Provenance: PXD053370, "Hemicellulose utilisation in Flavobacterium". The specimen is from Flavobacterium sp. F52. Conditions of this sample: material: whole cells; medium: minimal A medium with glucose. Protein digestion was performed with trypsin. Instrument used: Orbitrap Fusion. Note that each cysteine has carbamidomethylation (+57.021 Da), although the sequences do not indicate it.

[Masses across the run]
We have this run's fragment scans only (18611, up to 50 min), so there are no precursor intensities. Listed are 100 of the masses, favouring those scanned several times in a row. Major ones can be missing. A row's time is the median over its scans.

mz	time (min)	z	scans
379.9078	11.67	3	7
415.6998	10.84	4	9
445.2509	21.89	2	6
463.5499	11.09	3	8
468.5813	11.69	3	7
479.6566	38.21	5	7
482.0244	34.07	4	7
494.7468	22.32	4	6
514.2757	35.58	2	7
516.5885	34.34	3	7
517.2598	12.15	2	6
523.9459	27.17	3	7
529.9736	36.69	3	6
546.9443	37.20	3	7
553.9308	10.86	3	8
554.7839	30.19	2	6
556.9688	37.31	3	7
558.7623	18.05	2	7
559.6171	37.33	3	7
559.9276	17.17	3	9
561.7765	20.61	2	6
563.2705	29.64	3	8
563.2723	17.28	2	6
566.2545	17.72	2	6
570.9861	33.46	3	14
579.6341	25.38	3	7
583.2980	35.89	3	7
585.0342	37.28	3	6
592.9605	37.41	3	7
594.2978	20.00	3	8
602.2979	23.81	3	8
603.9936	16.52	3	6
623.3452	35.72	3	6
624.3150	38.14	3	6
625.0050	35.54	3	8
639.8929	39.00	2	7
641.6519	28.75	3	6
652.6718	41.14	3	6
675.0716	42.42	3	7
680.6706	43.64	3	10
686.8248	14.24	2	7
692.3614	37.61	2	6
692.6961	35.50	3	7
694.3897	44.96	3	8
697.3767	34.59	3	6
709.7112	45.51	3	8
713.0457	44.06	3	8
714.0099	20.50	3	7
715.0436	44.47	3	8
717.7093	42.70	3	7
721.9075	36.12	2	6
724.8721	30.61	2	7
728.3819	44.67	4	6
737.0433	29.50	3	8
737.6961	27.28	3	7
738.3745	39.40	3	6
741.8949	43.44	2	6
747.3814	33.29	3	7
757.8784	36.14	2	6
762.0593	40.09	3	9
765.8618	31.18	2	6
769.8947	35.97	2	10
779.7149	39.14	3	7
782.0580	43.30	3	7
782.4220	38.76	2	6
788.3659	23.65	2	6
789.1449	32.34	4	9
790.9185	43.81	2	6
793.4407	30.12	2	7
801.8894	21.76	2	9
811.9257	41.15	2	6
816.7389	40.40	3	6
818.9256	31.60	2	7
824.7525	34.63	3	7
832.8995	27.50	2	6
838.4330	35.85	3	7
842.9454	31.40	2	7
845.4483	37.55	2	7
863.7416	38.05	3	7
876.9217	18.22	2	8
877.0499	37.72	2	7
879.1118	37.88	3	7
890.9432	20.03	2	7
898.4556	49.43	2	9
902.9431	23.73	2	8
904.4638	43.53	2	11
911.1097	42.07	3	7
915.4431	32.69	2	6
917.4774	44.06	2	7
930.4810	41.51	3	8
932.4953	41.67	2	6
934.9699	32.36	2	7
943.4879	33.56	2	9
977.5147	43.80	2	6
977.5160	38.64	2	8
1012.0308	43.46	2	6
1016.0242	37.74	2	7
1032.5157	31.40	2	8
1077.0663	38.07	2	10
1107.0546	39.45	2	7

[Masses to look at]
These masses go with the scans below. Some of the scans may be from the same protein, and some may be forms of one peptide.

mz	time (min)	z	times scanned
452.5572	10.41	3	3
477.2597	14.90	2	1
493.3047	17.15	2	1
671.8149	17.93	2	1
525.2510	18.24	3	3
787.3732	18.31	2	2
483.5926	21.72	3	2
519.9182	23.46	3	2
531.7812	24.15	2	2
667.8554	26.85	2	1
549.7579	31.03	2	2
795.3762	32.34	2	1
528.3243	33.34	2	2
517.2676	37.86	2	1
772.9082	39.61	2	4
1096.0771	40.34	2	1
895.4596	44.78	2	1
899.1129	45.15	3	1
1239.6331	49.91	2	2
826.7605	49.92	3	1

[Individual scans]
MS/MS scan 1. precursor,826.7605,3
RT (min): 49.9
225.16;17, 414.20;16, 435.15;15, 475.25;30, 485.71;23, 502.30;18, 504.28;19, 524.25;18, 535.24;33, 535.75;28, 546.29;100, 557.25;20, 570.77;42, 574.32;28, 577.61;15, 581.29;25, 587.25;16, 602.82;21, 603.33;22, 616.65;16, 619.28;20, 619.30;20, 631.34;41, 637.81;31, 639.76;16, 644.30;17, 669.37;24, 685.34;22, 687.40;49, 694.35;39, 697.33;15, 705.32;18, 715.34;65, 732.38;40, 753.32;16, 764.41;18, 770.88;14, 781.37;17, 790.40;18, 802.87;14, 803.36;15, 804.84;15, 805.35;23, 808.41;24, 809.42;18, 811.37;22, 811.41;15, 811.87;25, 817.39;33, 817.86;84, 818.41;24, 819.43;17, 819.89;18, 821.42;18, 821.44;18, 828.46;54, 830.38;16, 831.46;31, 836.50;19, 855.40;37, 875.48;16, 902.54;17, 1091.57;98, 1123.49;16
Ranked matches: {"IELSSSAETEINLPYVTATASGPK": "very likely, 90%"}
Explained peaks:
546.29  y11++
602.82  y12++
603.33  y12++ isotope
631.34  y7
732.38  y8
817.39  b8
831.46  y9
1091.57  y11

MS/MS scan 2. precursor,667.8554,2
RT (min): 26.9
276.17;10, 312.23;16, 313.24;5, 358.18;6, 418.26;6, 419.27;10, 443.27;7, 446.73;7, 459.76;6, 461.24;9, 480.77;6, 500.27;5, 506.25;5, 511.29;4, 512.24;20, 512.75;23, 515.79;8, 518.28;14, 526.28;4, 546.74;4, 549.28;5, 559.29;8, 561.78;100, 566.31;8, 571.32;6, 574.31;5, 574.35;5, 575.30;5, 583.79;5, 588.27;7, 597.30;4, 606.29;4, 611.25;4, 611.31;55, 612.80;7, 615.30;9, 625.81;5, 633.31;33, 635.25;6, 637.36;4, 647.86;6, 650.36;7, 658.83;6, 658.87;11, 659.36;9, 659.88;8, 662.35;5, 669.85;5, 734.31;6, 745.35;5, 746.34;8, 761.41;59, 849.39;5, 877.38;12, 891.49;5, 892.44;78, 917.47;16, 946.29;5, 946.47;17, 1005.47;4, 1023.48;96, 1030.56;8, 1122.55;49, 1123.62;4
Ranked matches: {"LVVMMKDELEK": "likely, 80%", "IVVMMKDELEK": "long shot, 15%"}
Leucine and isoleucine cannot be told apart here.
Source protein: YicC family protein (BWK62_03780, A0A246GCM1, Flavobacterium columnare)
Explained peaks, assuming the first:
312.23  b3
443.27  b4
446.73  y7++
500.27  y4-H2O
512.24  y8++
512.75  y8++ isotope
518.28  y4
561.78  y9++
574.31  b5
611.31  y10++
615.30  y5-H2O
633.31  y5
761.41  y6
892.44  y7
946.47  b8
1005.47  y8-H2O
1023.48  y8
1122.55  y9

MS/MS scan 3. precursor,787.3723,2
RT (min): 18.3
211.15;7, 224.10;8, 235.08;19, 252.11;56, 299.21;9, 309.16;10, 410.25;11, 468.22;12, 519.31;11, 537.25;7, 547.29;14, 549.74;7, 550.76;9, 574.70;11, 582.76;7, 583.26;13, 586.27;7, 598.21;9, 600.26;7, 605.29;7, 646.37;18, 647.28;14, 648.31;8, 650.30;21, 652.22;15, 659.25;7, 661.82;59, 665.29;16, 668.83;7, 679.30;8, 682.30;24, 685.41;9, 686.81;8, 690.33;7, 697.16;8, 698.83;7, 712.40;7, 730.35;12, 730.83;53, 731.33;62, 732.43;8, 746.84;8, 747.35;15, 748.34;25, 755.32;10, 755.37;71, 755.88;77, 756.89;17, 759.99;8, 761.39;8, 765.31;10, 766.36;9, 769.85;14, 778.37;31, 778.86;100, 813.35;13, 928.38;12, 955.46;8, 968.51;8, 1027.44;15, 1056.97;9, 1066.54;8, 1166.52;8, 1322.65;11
Ranked matches: {"LPAQHVDTGM[Oxidation]GFER": "very likely, 90%"}
Source protein: Alanine--tRNA ligase (alaS, A0A444W134, Flavobacterium anhuiense)
Explained peaks:
211.15  b2
410.25  b4
547.29  b5
550.76  y10-CH4SO++
582.76  y10++
646.37  b6
648.31  y6-CH4SO
682.30  y12++
730.83  y13++
731.33  y13++ isotope
755.37  p-CH4SO++
755.88  p-CH4SO++ isotope
761.39  b7
778.37  p-H2O++
778.86  p-NH3++
813.35  y7
928.38  y8
1027.44  y9

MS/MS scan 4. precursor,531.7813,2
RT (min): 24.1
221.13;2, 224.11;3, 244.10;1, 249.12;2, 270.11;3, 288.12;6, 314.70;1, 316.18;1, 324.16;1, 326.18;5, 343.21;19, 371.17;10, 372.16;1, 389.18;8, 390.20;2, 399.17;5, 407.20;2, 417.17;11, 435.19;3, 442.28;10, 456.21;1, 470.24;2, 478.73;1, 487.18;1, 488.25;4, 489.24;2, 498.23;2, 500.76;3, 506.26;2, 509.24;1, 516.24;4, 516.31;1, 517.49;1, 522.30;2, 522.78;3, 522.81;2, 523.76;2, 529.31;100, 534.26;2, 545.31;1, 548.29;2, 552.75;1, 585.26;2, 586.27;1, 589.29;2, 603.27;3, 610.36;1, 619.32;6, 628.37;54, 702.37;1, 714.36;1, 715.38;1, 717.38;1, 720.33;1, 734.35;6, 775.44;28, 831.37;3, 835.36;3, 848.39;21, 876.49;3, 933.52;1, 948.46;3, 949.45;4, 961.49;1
Ranked matches: {"EGTFVSVPAR": "near certain, 99%"}
Source protein: Small ribosomal subunit protein uS4 (rpsD, A0A1G5J9B9, Flavobacterium anhuiense)
Explained peaks:
249.12  TF internal
270.11  b3-H2O
288.12  b3
314.70  y6++
326.18  y3-NH3
343.21  y3
407.20  a4
417.17  b4-H2O
435.19  b4
442.28  y4
506.26  a5
516.24  b5-H2O
522.78  p-H2O++
529.31  y5
534.26  b5
603.27  b6-H2O
610.36  y6-H2O
628.37  y6
775.44  y7
876.49  y8
933.52  y9
Probably co-isolated: TLNDAIEMR (2+, m/z 531.77): y4 548.29, y5 619.32, y6 734.35, y7 848.39

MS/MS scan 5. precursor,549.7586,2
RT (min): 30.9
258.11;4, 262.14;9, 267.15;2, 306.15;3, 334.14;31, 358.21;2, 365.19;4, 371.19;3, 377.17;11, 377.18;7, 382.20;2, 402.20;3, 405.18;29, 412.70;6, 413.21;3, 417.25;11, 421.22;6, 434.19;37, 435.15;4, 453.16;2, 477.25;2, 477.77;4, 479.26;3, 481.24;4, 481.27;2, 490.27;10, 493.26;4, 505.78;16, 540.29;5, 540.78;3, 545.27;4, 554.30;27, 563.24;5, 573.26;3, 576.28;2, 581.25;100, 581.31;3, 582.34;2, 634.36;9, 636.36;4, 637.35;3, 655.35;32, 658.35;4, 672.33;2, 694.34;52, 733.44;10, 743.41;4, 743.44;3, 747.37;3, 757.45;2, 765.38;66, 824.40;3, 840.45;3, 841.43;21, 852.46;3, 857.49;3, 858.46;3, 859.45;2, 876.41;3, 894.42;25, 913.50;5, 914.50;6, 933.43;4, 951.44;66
Ranked matches: {"FGEAIFGDDK": "near certain, 99%"}
Source protein: Small ribosomal subunit protein uS4 (rpsD, A0A1G5J9B9, Flavobacterium anhuiense)
Explained peaks:
258.11  GEA internal
262.14  y2
306.15  a3
334.14  b3
371.19  GEAI internal
377.17  y3
377.18  a4
405.18  b4
434.19  y4
435.15  FGDD internal
563.24  y5-H2O
581.25  y5
694.34  y6
747.37  y7-H2O
765.38  y7
876.41  y8-H2O
894.42  y8
933.43  y9-H2O
951.44  y9

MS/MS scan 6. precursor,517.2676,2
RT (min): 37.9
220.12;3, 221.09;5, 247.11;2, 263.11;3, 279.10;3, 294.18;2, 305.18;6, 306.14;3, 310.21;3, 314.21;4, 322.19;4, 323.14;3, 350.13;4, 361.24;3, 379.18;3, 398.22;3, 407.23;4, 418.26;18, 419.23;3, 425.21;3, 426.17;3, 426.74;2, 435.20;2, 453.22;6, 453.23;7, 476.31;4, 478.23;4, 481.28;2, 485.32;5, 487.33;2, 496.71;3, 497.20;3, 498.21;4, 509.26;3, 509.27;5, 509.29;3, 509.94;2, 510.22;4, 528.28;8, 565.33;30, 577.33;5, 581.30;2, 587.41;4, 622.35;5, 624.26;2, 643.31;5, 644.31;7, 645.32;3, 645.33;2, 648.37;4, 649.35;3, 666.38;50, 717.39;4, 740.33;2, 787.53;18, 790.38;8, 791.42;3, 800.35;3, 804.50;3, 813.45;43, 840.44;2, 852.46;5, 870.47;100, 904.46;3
Ranked matches: {"YGFTFLGTK": "near certain, 99%"}
Source protein: Alanine--tRNA ligase (alaS, A0A444W134, Flavobacterium anhuiense)
Explained peaks:
221.09  b2
305.18  y3
306.14  GFT internal
398.22  y7-H2O++
407.23  y7++
418.26  y4
419.23  TFLG internal
426.74  y8-H2O++
453.22  GFTF internal
509.27  FTFL internal
565.33  y5
648.37  y6-H2O
649.35  y6-NH3
666.38  y6
813.45  y7
852.46  y8-H2O
870.47  y8

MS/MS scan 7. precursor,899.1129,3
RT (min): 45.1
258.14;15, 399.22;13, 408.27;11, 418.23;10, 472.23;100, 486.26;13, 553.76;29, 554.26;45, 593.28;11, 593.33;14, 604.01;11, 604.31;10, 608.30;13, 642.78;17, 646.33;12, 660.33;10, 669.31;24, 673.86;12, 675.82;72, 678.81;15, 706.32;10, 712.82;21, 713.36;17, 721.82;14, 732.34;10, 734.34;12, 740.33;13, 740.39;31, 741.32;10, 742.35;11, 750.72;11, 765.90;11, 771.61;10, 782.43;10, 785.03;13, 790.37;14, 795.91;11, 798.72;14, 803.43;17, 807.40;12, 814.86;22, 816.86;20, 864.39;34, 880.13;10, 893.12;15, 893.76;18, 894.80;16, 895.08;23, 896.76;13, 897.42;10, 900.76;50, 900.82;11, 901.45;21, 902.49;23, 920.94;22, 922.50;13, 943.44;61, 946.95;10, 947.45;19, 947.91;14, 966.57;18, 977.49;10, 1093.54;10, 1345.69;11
Ranked matches: {"DGILYQIVLDNTPFYPEGGGQVGDK": "very likely, 90%"}
Source protein: a variant or close relative of Alanine--tRNA ligase (alaS, A0A444W134, Flavobacterium anhuiense)
Explained peaks:
258.14  a3
399.22  b4
418.23  y4
472.23  y10++
553.76  y11++
660.33  y7
675.82  y13++
803.43  b7
897.42  y17++
902.49  b8
943.44  y10
946.95  y18++
947.45  y18++ isotope
1345.69  b12

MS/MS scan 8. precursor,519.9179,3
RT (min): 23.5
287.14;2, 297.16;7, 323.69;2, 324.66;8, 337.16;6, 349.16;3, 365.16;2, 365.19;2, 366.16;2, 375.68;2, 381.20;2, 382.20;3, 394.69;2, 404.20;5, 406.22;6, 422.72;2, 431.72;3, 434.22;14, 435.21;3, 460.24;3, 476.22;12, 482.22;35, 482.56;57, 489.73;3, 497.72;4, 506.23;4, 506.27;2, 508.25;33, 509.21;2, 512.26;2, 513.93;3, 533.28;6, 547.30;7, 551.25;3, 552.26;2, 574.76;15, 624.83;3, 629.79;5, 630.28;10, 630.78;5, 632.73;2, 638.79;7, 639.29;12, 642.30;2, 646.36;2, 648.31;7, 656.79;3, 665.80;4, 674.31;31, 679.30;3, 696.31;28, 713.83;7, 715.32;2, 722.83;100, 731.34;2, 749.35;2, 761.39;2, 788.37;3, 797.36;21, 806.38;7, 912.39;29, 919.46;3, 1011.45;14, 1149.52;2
Relative to scan 3, the neutral mass is about 16.00 Da lighter. Shared peaks include that scan's b5, b6 and b7. Moved by the same mass, divided by the ion's charge: that scan's y7 to 797.36, y8 to 912.39, y9 to 1011.45, y10++ to 574.76, y12++ to 674.31.
Ranked matches: {"LPAQHVDTGMGFER": "near certain, 99%"}
Source protein: Alanine--tRNA ligase (alaS, A0A444W134, Flavobacterium anhuiense)
Explained peaks:
287.14  y2-NH3
297.16  PAQ internal
323.69  b6++
337.16  AQH internal
381.20  b7++
422.72  b8-H2O++
431.72  b8++
434.22  PAQH internal
460.24  b9++
482.22  y13+++
482.56  y13+++ isotope
497.72  y9-NH3++
506.23  y9++
508.25  y4
533.28  PAQHV internal
547.30  b5
574.76  y10++
629.79  y11-H2O++
630.28  y11-NH3++
638.79  y11++
639.29  y5
646.36  b6
648.31  PAQHVD internal
674.31  y12++
696.31  y6
713.83  y13-H2O++
722.83  y13++
761.39  b7
797.36  y7
912.39  y8
919.46  b9
1011.45  y9

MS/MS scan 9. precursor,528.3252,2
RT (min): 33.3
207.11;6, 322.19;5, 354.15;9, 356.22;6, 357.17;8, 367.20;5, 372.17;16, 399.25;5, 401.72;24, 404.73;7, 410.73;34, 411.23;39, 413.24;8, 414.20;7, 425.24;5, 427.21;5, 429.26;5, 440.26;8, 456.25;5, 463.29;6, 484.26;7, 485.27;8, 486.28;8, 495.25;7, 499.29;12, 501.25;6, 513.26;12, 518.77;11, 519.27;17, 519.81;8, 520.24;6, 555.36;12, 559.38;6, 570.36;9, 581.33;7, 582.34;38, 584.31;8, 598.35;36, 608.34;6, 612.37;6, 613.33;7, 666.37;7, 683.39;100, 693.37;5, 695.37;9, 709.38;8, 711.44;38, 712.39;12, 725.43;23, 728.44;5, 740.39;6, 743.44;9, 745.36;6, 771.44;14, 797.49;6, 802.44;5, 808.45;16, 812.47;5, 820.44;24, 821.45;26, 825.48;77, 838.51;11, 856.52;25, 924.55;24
Ranked matches: {"IKEQVLNVL": "very likely, 95%"}
Source protein: YicC family protein (BWK62_03780, A0A246GCM1, Flavobacterium columnare)
Explained peaks:
356.22  b6++
357.17  EQV internal
404.73  b7-NH3++
413.24  b7++
485.27  KEQV internal
499.29  b4
519.81  p-NH3++
581.33  b5-NH3
598.35  b5
711.44  b6
797.49  a7
808.45  b7-NH3
825.48  b7
924.55  b8

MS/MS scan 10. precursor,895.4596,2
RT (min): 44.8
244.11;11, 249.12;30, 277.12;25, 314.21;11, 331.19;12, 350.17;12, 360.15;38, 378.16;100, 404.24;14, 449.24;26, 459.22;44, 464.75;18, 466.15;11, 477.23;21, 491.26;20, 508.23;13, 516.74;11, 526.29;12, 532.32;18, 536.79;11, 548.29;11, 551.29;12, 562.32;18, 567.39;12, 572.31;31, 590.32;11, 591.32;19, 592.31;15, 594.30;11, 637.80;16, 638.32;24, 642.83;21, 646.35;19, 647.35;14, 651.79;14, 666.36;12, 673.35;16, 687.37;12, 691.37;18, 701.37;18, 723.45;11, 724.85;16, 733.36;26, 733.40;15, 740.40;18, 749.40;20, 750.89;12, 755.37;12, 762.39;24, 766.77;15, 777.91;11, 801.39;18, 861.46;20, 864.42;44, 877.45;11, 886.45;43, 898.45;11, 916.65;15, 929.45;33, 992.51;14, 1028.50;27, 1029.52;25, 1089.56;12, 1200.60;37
Ranked matches: {"FETVLTAVQYFSWAK": "near certain, 99%"}
Explained peaks:
249.12  a2
277.12  b2
314.21  TVL internal
350.17  a3
360.15  b3-H2O
378.16  b3
449.24  a4
459.22  b4-H2O
477.23  b4
491.26  y4
572.31  b5-H2O
590.32  b5
673.35  b6-H2O
691.37  b6
762.39  b7
801.39  y6
861.46  b8
886.45  p-H2O++
929.45  y7
1028.50  y8
1200.60  y10

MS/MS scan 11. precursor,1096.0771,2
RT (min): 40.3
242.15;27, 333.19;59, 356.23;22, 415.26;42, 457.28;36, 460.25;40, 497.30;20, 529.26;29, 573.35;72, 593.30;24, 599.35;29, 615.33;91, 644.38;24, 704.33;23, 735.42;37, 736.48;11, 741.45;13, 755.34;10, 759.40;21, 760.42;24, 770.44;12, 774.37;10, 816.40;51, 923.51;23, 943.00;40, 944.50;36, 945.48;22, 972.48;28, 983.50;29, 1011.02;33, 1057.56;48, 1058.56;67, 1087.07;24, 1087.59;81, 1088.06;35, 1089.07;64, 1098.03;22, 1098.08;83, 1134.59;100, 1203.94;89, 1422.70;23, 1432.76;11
Ranked matches: {"AVAFAIADGQLPSNTGAGYVIR": "very likely, 90%"}
Source protein: Alanine--tRNA ligase (alaS, A0A444W134, Flavobacterium anhuiense)
Explained peaks:
242.15  b3
460.25  b5
573.35  b6
615.33  y12-H2O++
644.38  b7
735.42  y7
759.40  b8
1011.02  y20++
1057.56  b11
1087.07  p-H2O++
1087.59  p-NH3++
1134.59  y11
1432.76  y14

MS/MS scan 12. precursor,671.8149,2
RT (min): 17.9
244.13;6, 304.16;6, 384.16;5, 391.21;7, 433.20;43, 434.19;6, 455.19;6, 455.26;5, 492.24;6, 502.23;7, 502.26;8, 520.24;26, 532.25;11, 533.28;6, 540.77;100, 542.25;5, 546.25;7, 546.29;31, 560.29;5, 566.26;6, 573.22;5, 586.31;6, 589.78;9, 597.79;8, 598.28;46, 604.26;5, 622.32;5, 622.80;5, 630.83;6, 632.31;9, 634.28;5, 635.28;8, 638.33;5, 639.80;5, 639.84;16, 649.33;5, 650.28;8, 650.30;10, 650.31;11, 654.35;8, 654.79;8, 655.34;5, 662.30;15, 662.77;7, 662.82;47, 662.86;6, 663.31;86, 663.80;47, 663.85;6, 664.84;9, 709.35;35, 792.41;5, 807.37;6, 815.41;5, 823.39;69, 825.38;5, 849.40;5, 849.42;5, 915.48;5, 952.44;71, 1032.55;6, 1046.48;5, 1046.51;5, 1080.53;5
Ranked matches: {"FDKENYIEER": "near certain, 99%"}
Source protein: Proline-specific endopeptidase (ptrB, A0AAC9CWZ4, Flavobacterium anhuiense)
Explained peaks:
304.16  y2
433.20  y3
492.24  a4
502.23  b4-H2O
520.24  b4
532.25  y8-NH3++
540.77  y8++
546.29  y4
598.28  y9++
634.28  b5
662.82  p-H2O++
709.35  y5
823.39  y6
952.44  y7
1080.53  y8

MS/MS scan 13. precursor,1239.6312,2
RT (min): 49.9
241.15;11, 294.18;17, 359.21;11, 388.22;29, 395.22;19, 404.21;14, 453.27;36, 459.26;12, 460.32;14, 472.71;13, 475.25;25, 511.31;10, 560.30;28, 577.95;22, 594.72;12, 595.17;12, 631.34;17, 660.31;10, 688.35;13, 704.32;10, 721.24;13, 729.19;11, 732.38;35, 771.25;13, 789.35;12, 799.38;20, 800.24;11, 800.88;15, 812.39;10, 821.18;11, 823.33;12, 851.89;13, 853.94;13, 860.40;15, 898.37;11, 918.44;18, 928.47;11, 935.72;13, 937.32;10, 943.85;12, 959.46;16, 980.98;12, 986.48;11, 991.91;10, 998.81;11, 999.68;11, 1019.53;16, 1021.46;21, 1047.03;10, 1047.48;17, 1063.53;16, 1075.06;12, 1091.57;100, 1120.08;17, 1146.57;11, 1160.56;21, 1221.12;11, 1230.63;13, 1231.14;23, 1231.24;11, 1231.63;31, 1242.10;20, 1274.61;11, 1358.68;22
Same neutral mass as scan 1, in a different charge state and at about the same time. Shared peaks include scan 1's y7, y8 and y11.
Ranked matches: {"IELSSSAETEINLPYVTATASGPK": "very likely, 90%"}
Explained peaks:
388.22  y4
459.26  y5
560.30  y6
631.34  y7
688.35  b7
732.38  y8
799.38  b8-H2O
918.44  b9
1047.48  b10
1091.57  y11
1160.56  b11
1230.63  p-H2O++
1231.14  p-H2O++ isotope
1274.61  b12

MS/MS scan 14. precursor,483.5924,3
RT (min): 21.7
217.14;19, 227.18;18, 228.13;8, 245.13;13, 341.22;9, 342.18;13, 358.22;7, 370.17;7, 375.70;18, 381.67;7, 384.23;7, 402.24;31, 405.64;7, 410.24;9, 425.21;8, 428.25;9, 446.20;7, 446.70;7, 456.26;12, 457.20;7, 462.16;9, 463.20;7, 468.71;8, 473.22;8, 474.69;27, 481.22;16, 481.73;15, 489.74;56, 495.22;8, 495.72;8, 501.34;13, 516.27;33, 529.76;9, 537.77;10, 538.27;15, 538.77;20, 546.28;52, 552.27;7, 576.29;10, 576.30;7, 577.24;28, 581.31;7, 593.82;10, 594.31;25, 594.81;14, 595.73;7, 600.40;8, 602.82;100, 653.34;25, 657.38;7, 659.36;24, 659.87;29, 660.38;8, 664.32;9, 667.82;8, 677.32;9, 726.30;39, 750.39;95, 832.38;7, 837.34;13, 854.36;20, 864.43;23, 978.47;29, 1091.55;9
Ranked matches: {"MIIINNPHNPTGK": "very likely, 90%", "LMIINNPHNPTGK": "long shot, 5%"}
More than one sequence is compatible with the scan.
Explained peaks, assuming the first:
217.14  a2
227.18  II internal
228.13  IN internal
245.13  b2
342.18  INN internal
358.22  b3
370.17  NPTG internal
375.70  y7++
384.23  y4-H2O
402.24  y4
481.22  y9-NH3++
489.74  y9++
516.27  y5
537.77  y10-NH3++
546.28  y10++
593.82  y11-H2O++
594.31  y11-NH3++
602.82  y11++
653.34  y6
659.36  y12++
659.87  y12++ isotope
750.39  y7
864.43  y8
978.47  y9
1091.55  y10

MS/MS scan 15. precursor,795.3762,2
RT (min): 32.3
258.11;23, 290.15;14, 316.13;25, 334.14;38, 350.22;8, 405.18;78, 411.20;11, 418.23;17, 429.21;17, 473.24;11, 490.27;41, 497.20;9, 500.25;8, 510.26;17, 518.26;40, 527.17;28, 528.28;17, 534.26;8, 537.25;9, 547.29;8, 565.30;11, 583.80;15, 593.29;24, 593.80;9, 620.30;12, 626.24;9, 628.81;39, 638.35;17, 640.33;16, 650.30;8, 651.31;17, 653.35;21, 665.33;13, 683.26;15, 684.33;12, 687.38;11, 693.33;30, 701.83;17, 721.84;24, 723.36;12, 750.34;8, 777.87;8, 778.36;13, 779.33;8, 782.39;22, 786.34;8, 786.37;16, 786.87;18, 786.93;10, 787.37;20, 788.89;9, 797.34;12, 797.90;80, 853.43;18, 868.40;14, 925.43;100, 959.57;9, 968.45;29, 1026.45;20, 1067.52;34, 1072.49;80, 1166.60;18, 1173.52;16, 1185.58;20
Relative to scan 5, this peptide measures about 491.24 Da heavier. Shared peaks include scan 5's b3 and b4. Shifted by that mass: that scan's y3 to 868.40 (y7 here), y4 to 925.43 (y8 here), y5 to 1072.49 (y9 here), y6 to 1185.58 (y10 here).
Ranked matches: {"FGEAIFGDDKSFEK": "near certain, 99%"}
Source protein: Small ribosomal subunit protein uS4 (rpsD, A0A1G5J9B9, Flavobacterium anhuiense)
Explained peaks:
258.11  GEA internal
316.13  b3-H2O
334.14  b3
405.18  b4
490.27  a5
500.25  b5-H2O
510.26  y4
518.26  b5
593.29  y10++
620.30  y11-NH3++
628.81  y11++
638.35  y5
665.33  b6
684.33  y12-H2O++
693.33  y12++
721.84  y13++
786.37  p-H2O++
786.87  p-NH3++
787.37  p-NH3++ isotope
868.40  y7
925.43  y8
1072.49  y9
1185.58  y10

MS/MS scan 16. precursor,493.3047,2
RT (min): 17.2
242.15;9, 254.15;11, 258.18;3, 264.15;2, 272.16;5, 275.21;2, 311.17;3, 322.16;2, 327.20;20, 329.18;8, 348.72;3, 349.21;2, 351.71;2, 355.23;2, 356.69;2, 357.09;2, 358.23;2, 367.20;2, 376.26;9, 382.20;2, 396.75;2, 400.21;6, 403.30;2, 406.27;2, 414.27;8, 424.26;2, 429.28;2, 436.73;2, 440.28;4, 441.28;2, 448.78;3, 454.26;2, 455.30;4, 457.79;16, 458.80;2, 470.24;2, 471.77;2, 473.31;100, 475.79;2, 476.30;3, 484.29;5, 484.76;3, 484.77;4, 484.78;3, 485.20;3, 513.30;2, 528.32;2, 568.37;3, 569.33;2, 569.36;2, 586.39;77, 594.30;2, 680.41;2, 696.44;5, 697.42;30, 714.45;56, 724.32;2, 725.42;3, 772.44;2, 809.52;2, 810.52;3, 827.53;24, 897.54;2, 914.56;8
Ranked matches: {"ASLQLPTKK": "likely, 65%", "ASIQLPTKK": "long shot, 30%"}
Leucine and isoleucine cannot be told apart here.
Source protein: YicC family protein (BWK62_03780, A0A246GCM1, Flavobacterium columnare)
Explained peaks, assuming the first:
254.15  b3-H2O
258.18  y2-NH3
272.16  b3
311.17  SLQ-H2O internal
327.20  PTK internal
329.18  SLQ internal
348.72  y6-H2O++
349.21  y6-NH3++
355.23  LQL internal
376.26  y3
382.20  b4-H2O
400.21  b4
414.27  y7++
440.28  LPTK internal
448.78  y8-H2O++
455.30  y4-H2O
457.79  y8++
473.31  y4
513.30  b5
568.37  y5-H2O
569.36  y5-NH3
586.39  y5
696.44  y6-H2O
697.42  y6-NH3
714.45  y6
809.52  y7-H2O
827.53  y7
897.54  y8-NH3
914.56  y8

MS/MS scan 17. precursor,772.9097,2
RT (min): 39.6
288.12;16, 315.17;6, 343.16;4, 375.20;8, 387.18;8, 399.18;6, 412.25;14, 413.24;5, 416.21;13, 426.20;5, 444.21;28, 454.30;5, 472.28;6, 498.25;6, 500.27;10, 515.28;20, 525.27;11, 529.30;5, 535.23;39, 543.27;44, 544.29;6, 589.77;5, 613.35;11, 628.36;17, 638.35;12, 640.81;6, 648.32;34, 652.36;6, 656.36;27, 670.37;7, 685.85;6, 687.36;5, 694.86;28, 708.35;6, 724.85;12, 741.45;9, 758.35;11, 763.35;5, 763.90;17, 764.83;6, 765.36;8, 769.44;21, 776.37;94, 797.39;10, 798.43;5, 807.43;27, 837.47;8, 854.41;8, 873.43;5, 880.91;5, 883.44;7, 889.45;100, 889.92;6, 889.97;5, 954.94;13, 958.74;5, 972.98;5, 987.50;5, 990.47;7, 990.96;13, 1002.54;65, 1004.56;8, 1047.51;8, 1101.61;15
Ranked matches: {"GVTGEVLLQLCEAR": "near certain, 99%"}
Source protein: Small ribosomal subunit protein uS4 (rpsD, A0A1G5J9B9, Flavobacterium anhuiense)
Explained peaks:
288.12  TGE internal
315.17  b4
375.20  y3
387.18  VTGE internal
416.21  a5
426.20  b5-H2O
444.21  b5
454.30  VLLQ internal
515.28  a6
525.27  b6-H2O
535.23  y4
543.27  b6
628.36  a7
638.35  b7-H2O
648.32  y5
656.36  b7
685.85  y12-H2O++
694.86  y12++
741.45  a8
758.35  y6-H2O
763.90  p-H2O++
769.44  b8
776.37  y6
889.45  y7
1002.54  y8
1101.61  y9

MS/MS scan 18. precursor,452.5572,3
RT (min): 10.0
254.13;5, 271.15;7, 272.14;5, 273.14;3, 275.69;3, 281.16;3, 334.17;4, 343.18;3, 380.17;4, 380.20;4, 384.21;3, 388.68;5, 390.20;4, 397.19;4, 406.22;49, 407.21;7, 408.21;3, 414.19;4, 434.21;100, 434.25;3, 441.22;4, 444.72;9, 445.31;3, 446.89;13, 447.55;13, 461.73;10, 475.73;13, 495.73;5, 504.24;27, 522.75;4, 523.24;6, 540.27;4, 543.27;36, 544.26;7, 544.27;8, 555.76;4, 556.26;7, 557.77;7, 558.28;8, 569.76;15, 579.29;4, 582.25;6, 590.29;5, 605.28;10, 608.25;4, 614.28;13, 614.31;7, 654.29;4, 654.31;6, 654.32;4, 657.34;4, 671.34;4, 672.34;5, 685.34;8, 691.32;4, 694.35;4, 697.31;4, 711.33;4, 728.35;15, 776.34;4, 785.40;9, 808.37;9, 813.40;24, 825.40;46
Ranked matches: {"RNYPPGQHGMAK": "near certain, 99%"}
Source protein: Small ribosomal subunit protein uS4 (rpsD, A0A1G5J9B9, Flavobacterium anhuiense)
Explained peaks:
271.15  b2
272.14  y5++
334.17  b6-H2O++
343.18  b6++
406.22  y4
407.21  b7++
434.21  b3
446.89  p-NH3+++
461.73  y9++
475.73  b8++
495.73  b9-NH3++
504.24  b9++
543.27  y5
569.76  b10++
605.28  b11++
654.31  y6-NH3
657.34  a6
671.34  y6
685.34  b6
711.33  y7-NH3
728.35  y7
785.40  a7
808.37  y8-NH3
813.40  b7
825.40  y8

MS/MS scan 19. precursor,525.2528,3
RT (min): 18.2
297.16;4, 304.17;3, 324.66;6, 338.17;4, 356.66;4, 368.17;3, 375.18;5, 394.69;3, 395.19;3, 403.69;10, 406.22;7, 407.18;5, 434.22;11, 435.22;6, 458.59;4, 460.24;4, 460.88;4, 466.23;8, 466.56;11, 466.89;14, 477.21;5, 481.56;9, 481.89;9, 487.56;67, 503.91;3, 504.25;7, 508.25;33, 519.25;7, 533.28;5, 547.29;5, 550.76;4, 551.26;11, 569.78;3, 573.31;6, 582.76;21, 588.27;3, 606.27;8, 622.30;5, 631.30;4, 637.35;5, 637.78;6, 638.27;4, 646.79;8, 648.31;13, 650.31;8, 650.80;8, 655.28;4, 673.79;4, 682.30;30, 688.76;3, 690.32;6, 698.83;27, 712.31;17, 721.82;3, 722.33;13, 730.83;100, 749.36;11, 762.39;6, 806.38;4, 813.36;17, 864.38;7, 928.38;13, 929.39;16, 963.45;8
The same neutral mass as scan 3, in a different charge state and at about the same time. Shared peaks include that scan's b5, y7, y8, y10++, y12++ and y13++.
Ranked matches: {"LPAQHVDTGM[Oxidation]GFER": "near certain, 99%"}
Source protein: Alanine--tRNA ligase (alaS, A0A444W134, Flavobacterium anhuiense)
Explained peaks:
297.16  PAQ internal
304.17  y2
356.66  y6++
407.18  y7++
460.24  b9++
487.56  y13+++
508.25  y4
519.25  p-H2O+++
533.28  PAQHV internal
547.29  b5
550.76  y10-CH4SO++
582.76  y10++
637.78  y11-H2O++
638.27  y11-NH3++
646.79  y11++
648.31  y6-CH4SO
650.31  y12-CH4SO++
650.80  y12-CH4SO++ isotope
655.28  y5
673.79  y12-NH3++
682.30  y12++
698.83  y13-CH4SO++
712.31  y6
721.82  y13-H2O++
722.33  y13-NH3++
730.83  y13++
749.36  y7-CH4SO
813.36  y7
864.38  y8-CH4SO
928.38  y8
963.45  y9-CH4SO

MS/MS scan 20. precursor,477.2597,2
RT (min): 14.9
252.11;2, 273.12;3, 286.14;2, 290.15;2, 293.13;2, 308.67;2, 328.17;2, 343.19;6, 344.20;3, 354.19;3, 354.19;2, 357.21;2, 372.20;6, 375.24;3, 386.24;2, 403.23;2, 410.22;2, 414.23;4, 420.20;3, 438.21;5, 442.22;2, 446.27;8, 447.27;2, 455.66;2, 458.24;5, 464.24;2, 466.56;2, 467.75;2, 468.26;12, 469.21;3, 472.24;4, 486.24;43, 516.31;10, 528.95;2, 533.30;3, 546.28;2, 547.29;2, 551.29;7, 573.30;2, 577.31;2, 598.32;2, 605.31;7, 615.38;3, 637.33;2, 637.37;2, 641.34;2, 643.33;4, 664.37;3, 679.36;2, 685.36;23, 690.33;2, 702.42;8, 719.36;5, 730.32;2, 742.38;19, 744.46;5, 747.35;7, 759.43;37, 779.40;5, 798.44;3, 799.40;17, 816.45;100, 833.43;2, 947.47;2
Ranked matches: {"HGGSVLIDR": "near certain, 99%"}
Explained peaks:
252.11  b3
273.12  y2-NH3
290.15  y2
357.21  GSVL internal
403.23  y3
420.20  b5-H2O
438.21  b5
468.26  p-H2O++
516.31  y4
551.29  b6
615.38  y5
664.37  b7
702.42  y6
759.43  y7
779.40  b8
798.44  y8-H2O
816.45  y8

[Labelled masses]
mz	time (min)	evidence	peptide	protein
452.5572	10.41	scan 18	RNYPPGQHGMAK	rpsD
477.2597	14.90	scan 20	HGGSVLIDR	-
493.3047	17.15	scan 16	ASLQLPTKK (I or L uncertain)	YicC family protein (A0A246GCM1)
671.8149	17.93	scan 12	FDKENYIEER	ptrB
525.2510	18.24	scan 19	LPAQHVDTGM[Oxidation]GFER	alaS
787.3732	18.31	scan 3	LPAQHVDTGM[Oxidation]GFER	alaS
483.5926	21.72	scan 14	MIIINNPHNPTGK	-
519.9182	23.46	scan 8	LPAQHVDTGMGFER	alaS
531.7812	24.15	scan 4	EGTFVSVPAR	rpsD
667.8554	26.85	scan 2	LVVMMKDELEK (I or L uncertain)	YicC family protein (A0A246GCM1)
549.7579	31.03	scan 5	FGEAIFGDDK	rpsD
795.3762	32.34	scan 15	FGEAIFGDDKSFEK	rpsD
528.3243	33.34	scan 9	IKEQVLNVL	YicC family protein (A0A246GCM1)
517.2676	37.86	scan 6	YGFTFLGTK	alaS
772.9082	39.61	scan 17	GVTGEVLLQLCEAR	rpsD
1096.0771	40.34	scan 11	AVAFAIADGQLPSNTGAGYVIR	alaS
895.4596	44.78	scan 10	FETVLTAVQYFSWAK	-
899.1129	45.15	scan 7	DGILYQIVLDNTPFYPEGGGQVGDK	a variant or close relative of alaS
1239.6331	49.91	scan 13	IELSSSAETEINLPYVTATASGPK	-
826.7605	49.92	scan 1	IELSSSAETEINLPYVTATASGPK	-

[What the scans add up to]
- Scans 2, 9 and 16: 3 peptides of YicC family protein (BWK62_03780, A0A246GCM1, Flavobacterium columnare). These scans cover residues 11-19 and 267-286 of its 286 residues.
- Scans 3, 6, 7, 8, 11 and 19: 4 peptides of Alanine--tRNA ligase (alaS, A0A444W134, Flavobacterium anhuiense) or of its close relatives.
- Scans 4, 5, 15, 17 and 18: 5 peptides of Small ribosomal subunit protein uS4 (rpsD, A0A1G5J9B9, Flavobacterium anhuiense). These scans cover residues 15-40, 81-94 and 174-183 of its 201 residues.